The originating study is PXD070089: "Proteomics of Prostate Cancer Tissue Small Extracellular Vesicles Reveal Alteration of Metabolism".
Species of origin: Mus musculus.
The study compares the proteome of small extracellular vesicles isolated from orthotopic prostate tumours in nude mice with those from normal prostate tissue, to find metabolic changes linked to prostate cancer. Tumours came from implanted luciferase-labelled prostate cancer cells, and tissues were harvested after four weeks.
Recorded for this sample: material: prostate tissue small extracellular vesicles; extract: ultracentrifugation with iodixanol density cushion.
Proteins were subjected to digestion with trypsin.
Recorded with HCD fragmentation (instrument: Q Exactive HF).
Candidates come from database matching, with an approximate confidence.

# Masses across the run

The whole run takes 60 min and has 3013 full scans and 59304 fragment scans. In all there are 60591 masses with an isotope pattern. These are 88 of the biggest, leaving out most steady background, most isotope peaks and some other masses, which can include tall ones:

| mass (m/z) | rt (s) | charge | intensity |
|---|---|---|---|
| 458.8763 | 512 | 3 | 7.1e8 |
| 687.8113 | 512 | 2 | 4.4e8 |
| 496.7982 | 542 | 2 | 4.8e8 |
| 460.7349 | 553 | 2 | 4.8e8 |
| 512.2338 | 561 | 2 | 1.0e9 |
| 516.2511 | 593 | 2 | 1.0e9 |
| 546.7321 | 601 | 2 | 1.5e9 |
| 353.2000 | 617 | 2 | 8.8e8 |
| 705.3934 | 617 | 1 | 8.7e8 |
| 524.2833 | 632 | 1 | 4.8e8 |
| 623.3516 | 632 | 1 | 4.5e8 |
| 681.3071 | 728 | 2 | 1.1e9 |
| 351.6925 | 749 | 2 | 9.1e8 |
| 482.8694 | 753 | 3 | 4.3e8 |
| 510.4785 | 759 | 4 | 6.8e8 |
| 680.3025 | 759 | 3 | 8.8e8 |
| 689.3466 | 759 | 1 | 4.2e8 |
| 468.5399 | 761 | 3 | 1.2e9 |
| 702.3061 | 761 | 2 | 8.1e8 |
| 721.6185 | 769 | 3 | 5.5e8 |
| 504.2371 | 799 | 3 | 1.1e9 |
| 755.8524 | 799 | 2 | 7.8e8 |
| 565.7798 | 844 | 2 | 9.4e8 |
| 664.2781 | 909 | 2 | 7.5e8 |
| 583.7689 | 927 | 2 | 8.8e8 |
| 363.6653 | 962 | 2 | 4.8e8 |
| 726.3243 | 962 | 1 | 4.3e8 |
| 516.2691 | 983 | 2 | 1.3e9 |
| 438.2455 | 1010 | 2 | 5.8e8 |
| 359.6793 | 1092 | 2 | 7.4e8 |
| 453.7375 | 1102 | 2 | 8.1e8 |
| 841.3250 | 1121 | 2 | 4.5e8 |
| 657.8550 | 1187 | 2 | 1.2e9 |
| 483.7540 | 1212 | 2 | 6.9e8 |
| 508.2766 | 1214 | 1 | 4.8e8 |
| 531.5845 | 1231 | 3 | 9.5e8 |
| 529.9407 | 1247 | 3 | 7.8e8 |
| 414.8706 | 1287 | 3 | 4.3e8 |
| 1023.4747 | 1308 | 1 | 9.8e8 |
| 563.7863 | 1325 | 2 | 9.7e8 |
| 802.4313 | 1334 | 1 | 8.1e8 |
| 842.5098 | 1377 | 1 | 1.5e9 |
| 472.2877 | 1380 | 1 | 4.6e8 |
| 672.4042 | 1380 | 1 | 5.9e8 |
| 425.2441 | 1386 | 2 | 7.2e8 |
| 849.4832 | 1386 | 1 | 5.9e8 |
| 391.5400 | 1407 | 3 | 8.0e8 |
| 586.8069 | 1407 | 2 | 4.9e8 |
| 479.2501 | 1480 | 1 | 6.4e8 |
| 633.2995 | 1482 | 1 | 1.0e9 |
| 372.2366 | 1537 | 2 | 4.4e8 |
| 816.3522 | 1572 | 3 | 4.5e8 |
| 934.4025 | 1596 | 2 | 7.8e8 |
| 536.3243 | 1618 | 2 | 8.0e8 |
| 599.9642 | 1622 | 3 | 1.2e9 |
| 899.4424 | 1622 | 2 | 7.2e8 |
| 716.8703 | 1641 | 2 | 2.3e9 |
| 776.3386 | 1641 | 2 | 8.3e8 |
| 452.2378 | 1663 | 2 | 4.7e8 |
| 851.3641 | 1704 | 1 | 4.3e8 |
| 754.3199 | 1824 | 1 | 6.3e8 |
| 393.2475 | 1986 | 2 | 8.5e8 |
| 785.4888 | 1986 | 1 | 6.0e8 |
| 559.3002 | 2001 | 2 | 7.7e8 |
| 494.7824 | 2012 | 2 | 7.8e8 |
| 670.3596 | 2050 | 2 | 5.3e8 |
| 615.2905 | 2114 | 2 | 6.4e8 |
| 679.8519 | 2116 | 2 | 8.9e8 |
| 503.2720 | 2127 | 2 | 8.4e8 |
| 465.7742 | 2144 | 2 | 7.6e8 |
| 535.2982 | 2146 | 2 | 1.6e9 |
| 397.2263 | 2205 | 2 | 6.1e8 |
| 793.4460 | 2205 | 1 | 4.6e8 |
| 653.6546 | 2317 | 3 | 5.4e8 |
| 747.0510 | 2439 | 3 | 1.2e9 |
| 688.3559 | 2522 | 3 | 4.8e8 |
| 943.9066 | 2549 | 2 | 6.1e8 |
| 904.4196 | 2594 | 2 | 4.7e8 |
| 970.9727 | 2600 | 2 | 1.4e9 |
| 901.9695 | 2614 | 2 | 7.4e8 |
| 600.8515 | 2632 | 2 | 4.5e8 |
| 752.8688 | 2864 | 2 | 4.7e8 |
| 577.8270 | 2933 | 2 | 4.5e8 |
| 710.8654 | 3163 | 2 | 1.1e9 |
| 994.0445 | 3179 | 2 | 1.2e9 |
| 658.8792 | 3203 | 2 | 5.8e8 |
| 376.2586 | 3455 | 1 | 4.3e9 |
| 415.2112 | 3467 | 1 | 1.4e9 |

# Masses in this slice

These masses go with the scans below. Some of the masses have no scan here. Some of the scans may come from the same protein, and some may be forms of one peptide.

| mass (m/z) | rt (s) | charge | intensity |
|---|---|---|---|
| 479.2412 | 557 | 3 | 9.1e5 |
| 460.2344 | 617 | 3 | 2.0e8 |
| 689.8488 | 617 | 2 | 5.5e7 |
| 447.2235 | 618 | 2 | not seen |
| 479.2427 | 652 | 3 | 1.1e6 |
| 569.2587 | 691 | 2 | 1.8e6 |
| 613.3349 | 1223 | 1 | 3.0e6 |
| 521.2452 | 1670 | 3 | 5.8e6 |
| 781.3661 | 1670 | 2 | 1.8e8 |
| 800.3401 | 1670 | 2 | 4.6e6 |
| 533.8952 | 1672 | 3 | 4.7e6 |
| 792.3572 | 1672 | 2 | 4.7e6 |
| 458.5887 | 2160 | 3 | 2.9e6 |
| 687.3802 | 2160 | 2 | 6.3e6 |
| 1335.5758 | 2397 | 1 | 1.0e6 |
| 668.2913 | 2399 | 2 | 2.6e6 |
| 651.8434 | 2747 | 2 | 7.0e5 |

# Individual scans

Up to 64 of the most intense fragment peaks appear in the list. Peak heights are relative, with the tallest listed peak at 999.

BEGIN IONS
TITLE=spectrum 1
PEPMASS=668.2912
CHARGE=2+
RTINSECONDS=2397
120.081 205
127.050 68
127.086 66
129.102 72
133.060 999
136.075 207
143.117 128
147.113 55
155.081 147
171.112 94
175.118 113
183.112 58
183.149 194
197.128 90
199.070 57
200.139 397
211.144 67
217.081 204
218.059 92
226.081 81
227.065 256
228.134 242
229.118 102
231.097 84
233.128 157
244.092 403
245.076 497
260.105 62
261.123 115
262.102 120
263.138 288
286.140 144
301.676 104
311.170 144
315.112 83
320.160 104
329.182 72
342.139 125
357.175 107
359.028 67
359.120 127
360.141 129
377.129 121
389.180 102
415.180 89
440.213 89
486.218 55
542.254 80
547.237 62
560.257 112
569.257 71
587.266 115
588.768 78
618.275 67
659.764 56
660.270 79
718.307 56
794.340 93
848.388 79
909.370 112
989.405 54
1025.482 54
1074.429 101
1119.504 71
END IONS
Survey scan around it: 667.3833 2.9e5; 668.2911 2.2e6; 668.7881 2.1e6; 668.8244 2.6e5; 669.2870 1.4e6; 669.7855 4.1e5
Sequence: NLTEEMAGLDEN 99%
Annotated peaks: 133.060 = y1 | 143.117 = internal-GL-CO | 171.112 = internal-GL | 200.139 = a2 | 228.134 = b2 | 229.118 = internal-LD | 231.097 = internal-TE | 244.092 = y2-H2O | 245.076 = y2-NH3 | 260.105 = internal-MAG | 262.102 = y2 | 286.140 = internal-GLD | 311.170 = b3-H2O | 329.182 = b3 | 357.175 = internal-AGLD | 359.120 = y3-H2O | 360.141 = internal-TEE | 377.129 = y3 | 415.180 = internal-GLDE | 440.213 = b4-H2O | 547.237 = y5 | 569.257 = b5-H2O | 587.266 = b5 | 618.275 = y6 | 718.307 = b6

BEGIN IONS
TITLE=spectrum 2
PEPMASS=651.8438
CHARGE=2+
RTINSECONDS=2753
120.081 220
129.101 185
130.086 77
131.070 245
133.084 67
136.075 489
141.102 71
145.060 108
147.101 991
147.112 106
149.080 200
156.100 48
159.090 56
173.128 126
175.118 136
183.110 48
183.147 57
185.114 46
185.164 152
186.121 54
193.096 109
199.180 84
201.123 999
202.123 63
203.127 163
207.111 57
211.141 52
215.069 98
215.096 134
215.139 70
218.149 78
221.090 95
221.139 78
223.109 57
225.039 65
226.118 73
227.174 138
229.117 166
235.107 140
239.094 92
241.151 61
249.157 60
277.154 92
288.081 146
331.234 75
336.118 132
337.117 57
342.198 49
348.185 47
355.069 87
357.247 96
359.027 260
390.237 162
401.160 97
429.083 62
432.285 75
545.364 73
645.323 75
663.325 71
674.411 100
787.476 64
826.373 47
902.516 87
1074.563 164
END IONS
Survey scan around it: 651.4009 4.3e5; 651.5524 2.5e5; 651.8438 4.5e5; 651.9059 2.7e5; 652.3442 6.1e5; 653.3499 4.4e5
Sequence: DID[+57.0215]DLELTLAK 75%
Annotated peaks: 129.101 = y1-H2O | 130.086 = y1-NH3 | 147.112 = y1 | 201.123 = a2 | 218.149 = y2 | 229.117 = b2 | 331.234 = y3 | 432.285 = y4 | 545.364 = y5 | 674.411 = y6 | 902.516 = y8 | 1074.563 = y9

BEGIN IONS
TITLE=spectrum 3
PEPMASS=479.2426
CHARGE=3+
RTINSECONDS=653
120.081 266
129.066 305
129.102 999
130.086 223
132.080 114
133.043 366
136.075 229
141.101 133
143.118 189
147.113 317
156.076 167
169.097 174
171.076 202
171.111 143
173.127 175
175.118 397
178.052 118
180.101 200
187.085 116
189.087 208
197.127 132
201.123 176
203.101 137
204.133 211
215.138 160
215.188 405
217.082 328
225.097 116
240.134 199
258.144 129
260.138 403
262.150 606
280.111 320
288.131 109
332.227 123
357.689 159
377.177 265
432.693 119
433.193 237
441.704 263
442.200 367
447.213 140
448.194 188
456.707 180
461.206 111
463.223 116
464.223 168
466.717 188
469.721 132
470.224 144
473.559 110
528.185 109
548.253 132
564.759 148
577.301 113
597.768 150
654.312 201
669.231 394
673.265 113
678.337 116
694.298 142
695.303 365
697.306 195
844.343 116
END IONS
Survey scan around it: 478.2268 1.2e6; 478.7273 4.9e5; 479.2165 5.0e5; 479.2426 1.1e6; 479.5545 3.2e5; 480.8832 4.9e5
Sequence: KLEDEC[+57.0215]SELK[+57.0215]K 25% / KLEDEC[+57.0215]SE[+57.0215]LKK 5%
The fragments leave the site open.
Annotated peaks (top candidate): 129.102 = y1-H2O | 130.086 = y1-NH3 | 133.043 = C(cam) immonium | 147.113 = y1 | 332.227 = y2 | 473.559 = parent-NH3^3+ | 597.768 = y9^2+ | 654.312 = y10^2+ | 844.343 = b7-H2O

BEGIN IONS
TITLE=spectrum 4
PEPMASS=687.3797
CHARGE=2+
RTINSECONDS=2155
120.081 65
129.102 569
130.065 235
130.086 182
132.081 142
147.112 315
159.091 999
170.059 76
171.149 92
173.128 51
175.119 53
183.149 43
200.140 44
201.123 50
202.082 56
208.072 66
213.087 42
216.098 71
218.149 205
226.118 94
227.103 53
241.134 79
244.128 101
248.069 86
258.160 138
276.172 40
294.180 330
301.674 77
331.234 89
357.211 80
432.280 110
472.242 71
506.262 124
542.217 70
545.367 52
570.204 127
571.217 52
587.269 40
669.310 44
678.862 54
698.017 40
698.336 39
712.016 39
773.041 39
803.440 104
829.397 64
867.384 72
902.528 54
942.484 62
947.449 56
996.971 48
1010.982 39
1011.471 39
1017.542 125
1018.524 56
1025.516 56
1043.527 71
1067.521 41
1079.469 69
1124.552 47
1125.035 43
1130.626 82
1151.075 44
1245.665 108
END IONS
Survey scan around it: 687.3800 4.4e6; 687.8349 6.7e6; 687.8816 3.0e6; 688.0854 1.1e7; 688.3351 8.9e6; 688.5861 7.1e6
Sequence: KDIDDLELTLAK 99%
Annotated peaks: 129.102 = y1-H2O | 130.086 = y1-NH3 | 147.112 = y1 | 200.140 = y2-H2O | 201.123 = y2-NH3 | 218.149 = y2 | 226.118 = b2-H2O | 227.103 = b2-NH3 | 244.128 = b2 | 331.234 = y3 | 357.211 = b3 | 432.280 = y4 | 472.242 = b4 | 545.367 = y5 | 587.269 = b5 | 678.862 = parent-NH3^2+ | 829.397 = b7 | 902.528 = y8 | 942.484 = b8 | 1017.542 = y9 | 1025.516 = b9-H2O | 1043.527 = b9 | 1130.626 = y10 | 1245.665 = y11

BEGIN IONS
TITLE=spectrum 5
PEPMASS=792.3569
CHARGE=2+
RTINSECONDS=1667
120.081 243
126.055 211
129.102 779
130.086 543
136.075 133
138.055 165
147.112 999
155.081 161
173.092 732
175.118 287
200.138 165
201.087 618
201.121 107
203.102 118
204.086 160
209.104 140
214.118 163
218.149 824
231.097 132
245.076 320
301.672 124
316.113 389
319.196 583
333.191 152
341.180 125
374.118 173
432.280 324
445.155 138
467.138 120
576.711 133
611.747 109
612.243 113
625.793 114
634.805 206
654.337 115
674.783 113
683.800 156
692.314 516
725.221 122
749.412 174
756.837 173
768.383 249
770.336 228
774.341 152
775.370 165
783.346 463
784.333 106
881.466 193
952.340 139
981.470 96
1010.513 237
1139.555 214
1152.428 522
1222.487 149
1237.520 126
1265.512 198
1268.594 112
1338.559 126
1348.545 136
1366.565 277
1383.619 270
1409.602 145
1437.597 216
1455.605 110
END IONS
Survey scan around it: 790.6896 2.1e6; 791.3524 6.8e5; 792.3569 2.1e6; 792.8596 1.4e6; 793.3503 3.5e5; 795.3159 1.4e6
Sequence: AEDEEEINAELTAK and a sodium ion in place of a proton (+21.982 Da), position not fixed by the fragments 90%
Annotated peaks: 129.102 = y1-H2O | 130.086 = y1-NH3 | 147.112 = y1 | 173.092 = a2 | 200.138 = y2-H2O | 201.087 = b2 | 201.121 = y2-NH3 | 218.149 = y2 | 245.076 = internal-ED | 316.113 = b3 | 319.196 = y3 | 374.118 = internal-EDE | 432.280 = y4 | 445.155 = b4 | 625.793 = y11-H2O^2+ | 634.805 = y11^2+ | 683.800 = y12-NH3^2+ | 692.314 = y12^2+ | 725.221 = b6 | 756.837 = y13^2+ | 783.346 = parent-H2O^2+ | 952.340 = b8 | 1010.513 = y9 | 1139.555 = y10 | 1152.428 = b10 | 1237.520 = a11 | 1265.512 = b11 | 1268.594 = y11 | 1338.559 = a12 | 1348.545 = b12-H2O | 1366.565 = b12 | 1383.619 = y12 | 1409.602 = a13 | 1437.597 = b13

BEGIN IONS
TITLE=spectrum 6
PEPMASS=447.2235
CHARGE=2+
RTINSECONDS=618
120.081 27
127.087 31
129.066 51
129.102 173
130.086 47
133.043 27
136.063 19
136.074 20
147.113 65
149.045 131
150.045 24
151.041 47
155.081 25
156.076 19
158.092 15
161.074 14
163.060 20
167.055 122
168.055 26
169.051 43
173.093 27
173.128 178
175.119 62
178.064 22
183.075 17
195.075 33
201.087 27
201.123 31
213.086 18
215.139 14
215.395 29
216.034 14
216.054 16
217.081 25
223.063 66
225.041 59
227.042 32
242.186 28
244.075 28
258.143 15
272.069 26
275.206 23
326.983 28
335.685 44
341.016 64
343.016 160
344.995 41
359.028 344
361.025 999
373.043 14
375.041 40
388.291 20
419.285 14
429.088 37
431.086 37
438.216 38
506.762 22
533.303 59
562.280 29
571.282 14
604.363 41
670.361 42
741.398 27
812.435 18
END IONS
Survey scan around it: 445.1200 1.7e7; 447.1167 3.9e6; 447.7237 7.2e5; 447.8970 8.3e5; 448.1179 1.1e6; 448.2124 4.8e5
Sequence: EC[+57.0215]SELKK 65%
Annotated peaks: 129.102 = y1-H2O | 130.086 = y1-NH3 | 133.043 = C(cam) immonium | 147.113 = y1 | 272.069 = b2-H2O | 275.206 = y2 | 388.291 = y3 | 438.216 = parent-H2O^2+ | 604.363 = y5

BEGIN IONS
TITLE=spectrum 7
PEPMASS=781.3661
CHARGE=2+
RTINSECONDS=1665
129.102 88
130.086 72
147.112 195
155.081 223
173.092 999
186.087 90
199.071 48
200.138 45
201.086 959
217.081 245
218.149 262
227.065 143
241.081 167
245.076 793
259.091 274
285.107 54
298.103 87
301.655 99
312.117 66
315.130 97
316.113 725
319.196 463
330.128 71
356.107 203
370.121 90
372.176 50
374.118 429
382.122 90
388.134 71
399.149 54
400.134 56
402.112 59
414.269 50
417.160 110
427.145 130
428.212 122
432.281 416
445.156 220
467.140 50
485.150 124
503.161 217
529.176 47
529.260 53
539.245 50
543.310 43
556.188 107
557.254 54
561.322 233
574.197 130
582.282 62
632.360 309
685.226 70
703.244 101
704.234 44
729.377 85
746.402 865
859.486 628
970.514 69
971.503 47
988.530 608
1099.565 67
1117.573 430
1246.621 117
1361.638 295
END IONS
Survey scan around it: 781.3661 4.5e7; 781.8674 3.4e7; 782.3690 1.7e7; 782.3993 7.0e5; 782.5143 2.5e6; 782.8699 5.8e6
Relative to scan 5, the neutral mass is about 21.98 Da lighter. Shared peaks include scan 5's b2, b3, b4, y1, y2, y3 and y4. Moved by the same mass: that scan's b6 to 703.244, y9 to 988.530, y10 to 1117.573, y11 to 1246.621, y12 to 1361.638.
Sequence: AEDEEEINAELTAK 99%
Annotated peaks: 129.102 = y1-H2O | 130.086 = y1-NH3 | 147.112 = y1 | 173.092 = a2 | 186.087 = internal-NA | 200.138 = y2-H2O | 201.086 = b2 | 217.081 = internal-ED-CO | 218.149 = y2 | 227.065 = internal-ED-H2O | 241.081 = internal-EE-H2O | 245.076 = internal-ED | 259.091 = internal-EE | 298.103 = b3-H2O | 315.130 = internal-NAE | 316.113 = b3 | 319.196 = y3 | 356.107 = internal-EDE-H2O | 370.121 = internal-EEE-H2O | 372.176 = internal-EEI | 374.118 = internal-EDE | 388.134 = internal-EEE | 414.269 = y4-H2O | 417.160 = a4 | 427.145 = b4-H2O | 428.212 = internal-EINA | 432.281 = y4 | 445.156 = b4 | 503.161 = internal-EDEE | 543.310 = y5-H2O | 556.188 = b5-H2O | 561.322 = y5 | 574.197 = b5 | 632.360 = y6 | 685.226 = b6-H2O | 703.244 = b6 | 729.377 = y7-NH3 | 746.402 = y7 | 859.486 = y8 | 970.514 = y9-H2O | 971.503 = y9-NH3 | 988.530 = y9 | 1099.565 = y10-H2O | 1117.573 = y10 | 1246.621 = y11 | 1361.638 = y12

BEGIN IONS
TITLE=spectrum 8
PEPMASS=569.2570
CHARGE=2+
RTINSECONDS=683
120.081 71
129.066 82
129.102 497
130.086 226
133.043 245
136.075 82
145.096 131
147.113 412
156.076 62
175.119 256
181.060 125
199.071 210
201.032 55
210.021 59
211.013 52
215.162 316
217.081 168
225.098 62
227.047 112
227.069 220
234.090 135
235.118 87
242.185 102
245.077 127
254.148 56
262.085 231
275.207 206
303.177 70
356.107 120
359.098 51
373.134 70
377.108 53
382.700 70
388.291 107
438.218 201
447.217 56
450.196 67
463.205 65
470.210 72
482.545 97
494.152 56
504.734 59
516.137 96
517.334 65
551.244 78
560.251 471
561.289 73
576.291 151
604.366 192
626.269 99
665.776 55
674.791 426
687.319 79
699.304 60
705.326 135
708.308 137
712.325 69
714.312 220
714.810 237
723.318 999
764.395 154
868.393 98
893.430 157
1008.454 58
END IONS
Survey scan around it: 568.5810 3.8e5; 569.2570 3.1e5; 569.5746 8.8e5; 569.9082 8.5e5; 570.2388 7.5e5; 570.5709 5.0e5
Sequence: EDEC[+57.0215]SELKK 99%
Annotated peaks: 129.102 = y1-H2O | 130.086 = y1-NH3 | 133.043 = C(cam) immonium | 147.113 = y1 | 217.081 = a2 | 227.069 = b2-H2O | 245.077 = b2 | 275.207 = y2 | 356.107 = b3-H2O | 377.108 = internal-EC[+57.0215]S | 382.700 = y6^2+ | 388.291 = y3 | 438.218 = y7-H2O^2+ | 447.217 = y7^2+ | 504.734 = y8^2+ | 516.137 = b4-H2O | 517.334 = y4 | 560.251 = parent-H2O^2+ | 604.366 = y5 | 764.395 = y6 | 893.430 = y7 | 1008.454 = y8

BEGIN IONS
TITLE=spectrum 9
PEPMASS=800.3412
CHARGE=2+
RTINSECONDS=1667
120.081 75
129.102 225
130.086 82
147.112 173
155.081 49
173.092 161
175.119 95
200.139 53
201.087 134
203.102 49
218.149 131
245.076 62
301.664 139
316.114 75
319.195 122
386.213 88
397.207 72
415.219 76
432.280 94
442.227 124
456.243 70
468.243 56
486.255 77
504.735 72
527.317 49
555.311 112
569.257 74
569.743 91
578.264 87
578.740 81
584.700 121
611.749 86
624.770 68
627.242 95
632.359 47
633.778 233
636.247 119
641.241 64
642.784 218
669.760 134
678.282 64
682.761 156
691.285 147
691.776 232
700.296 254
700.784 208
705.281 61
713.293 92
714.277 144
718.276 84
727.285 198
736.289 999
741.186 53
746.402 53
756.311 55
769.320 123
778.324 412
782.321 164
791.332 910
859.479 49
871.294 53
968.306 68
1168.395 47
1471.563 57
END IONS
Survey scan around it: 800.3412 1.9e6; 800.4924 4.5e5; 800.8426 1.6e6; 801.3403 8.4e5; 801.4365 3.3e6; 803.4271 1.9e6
Compared with scan 7, the neutral mass is about 37.95 Da heavier. Shared peaks include scan 7's b3, y1, y2, y3, y4, y6, y7 and y8. Moved by the same mass: scan 7's b6 to 741.186.
Sequence: AEDEEEINAELTAK with a calcium ion in place of two protons (+37.947 Da) (unlocalised) 90%
Annotated peaks: 129.102 = y1-H2O | 130.086 = y1-NH3 | 147.112 = y1 | 173.092 = a2 | 200.139 = y2-H2O | 201.087 = b2 | 218.149 = y2 | 245.076 = internal-ED | 316.114 = b3 | 319.195 = y3 | 415.219 = internal-AELT | 432.280 = y4 | 486.255 = y9-NH3^2+ | 569.257 = y10-H2O^2+ | 569.743 = y10-NH3^2+ | 578.264 = y10^2+ | 632.359 = y6 | 633.778 = y11-H2O^2+ | 642.784 = y11^2+ | 691.285 = y12-H2O^2+ | 691.776 = y12-NH3^2+ | 700.296 = y12^2+ | 741.186 = b6 | 746.402 = y7 | 756.311 = y13-NH3^2+ | 791.332 = parent-H2O^2+ | 859.479 = y8 | 968.306 = b8 | 1168.395 = b10

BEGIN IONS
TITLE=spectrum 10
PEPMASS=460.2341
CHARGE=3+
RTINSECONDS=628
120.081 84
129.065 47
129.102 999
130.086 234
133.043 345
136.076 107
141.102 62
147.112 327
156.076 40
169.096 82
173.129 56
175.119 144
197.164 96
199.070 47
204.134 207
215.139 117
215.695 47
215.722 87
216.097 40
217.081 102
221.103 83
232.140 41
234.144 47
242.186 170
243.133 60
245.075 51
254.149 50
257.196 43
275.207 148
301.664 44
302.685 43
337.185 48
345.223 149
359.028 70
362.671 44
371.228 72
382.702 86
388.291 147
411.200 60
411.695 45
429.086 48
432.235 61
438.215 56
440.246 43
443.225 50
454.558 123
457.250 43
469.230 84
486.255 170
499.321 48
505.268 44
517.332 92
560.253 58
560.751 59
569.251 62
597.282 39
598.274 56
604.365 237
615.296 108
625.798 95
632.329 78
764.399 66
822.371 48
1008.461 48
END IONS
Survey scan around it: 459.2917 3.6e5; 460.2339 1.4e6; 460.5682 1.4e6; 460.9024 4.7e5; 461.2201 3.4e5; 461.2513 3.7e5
Compared with scan 8, the neutral mass is about 241.18 Da heavier. The peaks in common include that scan's y1, y2, y3, y4, y5, y6, y6^2+ and y8. Moved by the same mass: scan 8's b2 to 486.255 (b4 here).
Sequence: KLEDEC[+57.0215]SELKK 99%
Annotated peaks: 129.102 = y1-H2O | 130.086 = y1-NH3 | 133.043 = C(cam) immonium | 147.112 = y1 | 242.186 = b2 | 257.196 = y2-H2O | 275.207 = y2 | 302.685 = y5^2+ | 371.228 = b3 | 382.702 = y6^2+ | 388.291 = y3 | 438.215 = y7-H2O^2+ | 454.558 = parent-NH3^3+ | 469.230 = b4-NH3 | 486.255 = b4 | 499.321 = y4-H2O | 517.332 = y4 | 560.253 = y9-H2O^2+ | 560.751 = y9-H2O^2+ iso1 | 569.251 = y9^2+ | 597.282 = b5-H2O | 598.274 = b5-NH3 | 604.365 = y5 | 615.296 = b5 | 625.798 = y10^2+ | 764.399 = y6 | 1008.461 = y8

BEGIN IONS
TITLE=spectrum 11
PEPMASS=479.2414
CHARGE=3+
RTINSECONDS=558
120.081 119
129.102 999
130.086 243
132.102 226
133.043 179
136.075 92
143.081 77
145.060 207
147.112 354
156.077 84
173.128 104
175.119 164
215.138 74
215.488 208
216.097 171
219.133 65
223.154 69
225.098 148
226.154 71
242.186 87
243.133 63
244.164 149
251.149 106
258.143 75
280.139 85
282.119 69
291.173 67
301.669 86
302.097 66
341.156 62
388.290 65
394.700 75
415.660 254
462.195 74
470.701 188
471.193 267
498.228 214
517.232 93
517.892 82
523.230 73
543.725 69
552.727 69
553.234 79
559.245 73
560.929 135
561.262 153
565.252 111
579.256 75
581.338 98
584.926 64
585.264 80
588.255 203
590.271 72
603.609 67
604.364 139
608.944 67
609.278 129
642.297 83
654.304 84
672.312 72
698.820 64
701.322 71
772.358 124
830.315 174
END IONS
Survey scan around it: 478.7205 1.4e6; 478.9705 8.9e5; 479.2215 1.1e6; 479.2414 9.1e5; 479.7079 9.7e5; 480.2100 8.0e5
Sequence: KLEDE[+57.0215]C[+57.0215]SELKK 15% / KLE[+57.0215]DEC[+57.0215]SELKK 15% / KLED[+57.0215]EC[+57.0215]SELKK 10%
The fragments leave the site open.
Annotated peaks (top candidate): 129.102 = y1-H2O | 130.086 = y1-NH3 | 133.043 = C(cam) immonium | 147.112 = y1 | 242.186 = b2 | 388.290 = y3 | 604.364 = y5 | 654.304 = y10^2+ | 672.312 = b5

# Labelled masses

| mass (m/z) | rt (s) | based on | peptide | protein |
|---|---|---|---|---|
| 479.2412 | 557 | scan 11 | KLEDE[+57.0215]C[+57.0215]SELKK (only a guess) | Myh4 (or a close relative), if the peptide is right |
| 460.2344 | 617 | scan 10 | KLEDEC[+57.0215]SELKK | Myh4 (or a close relative) |
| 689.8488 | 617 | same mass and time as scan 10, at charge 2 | KLEDEC[+57.0215]SELKK | Myh4 (or a close relative) |
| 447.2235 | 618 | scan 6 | EC[+57.0215]SELKK (uncertain) | Myh4 (or a close relative), if the peptide is right |
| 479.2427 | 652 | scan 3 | KLEDEC[+57.0215]SELK[+57.0215]K (only a guess) | Myh4 (or a close relative), if the peptide is right |
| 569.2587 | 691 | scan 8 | EDEC[+57.0215]SELKK | Myh4 (or a close relative) |
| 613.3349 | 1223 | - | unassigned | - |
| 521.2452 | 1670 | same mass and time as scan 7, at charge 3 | AEDEEEINAELTAK | Myh4 (or a close relative) |
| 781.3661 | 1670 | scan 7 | AEDEEEINAELTAK | Myh4 (or a close relative) |
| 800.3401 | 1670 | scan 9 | AEDEEEINAELTAK and a calcium ion in place of two protons (+37.947 Da), position not fixed by the fragments | Myh4 (or a close relative) |
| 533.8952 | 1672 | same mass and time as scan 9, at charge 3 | AEDEEEINAELTAK and a calcium ion in place of two protons (+37.947 Da), position not fixed by the fragments | Myh4 (or a close relative) |
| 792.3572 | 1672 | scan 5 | AEDEEEINAELTAK with a sodium ion in place of a proton (+21.982 Da) (unlocalised) | Myh4 (or a close relative) |
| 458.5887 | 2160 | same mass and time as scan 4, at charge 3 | KDIDDLELTLAK | Myh4 (or a close relative) |
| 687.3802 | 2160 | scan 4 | KDIDDLELTLAK | Myh4 (or a close relative) |
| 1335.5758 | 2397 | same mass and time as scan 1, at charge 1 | NLTEEMAGLDEN | Myh4 (or a close relative) |
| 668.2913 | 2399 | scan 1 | NLTEEMAGLDEN | Myh4 (or a close relative) |
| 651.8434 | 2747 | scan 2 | DID[+57.0215]DLELTLAK (uncertain) | Myh4 (or a close relative), if the peptide is right |

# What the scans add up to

- Scans 1, 4, 5, 7, 8, 9 and 10: 5 peptides of Myosin-4 (Myh4, Q5SX39). These scans cover residues 930-943, 946-967 and 981-992 of its 1939 residues. Each could also come from a close relative. Scans 2, 3, 6 and 11 may belong here too.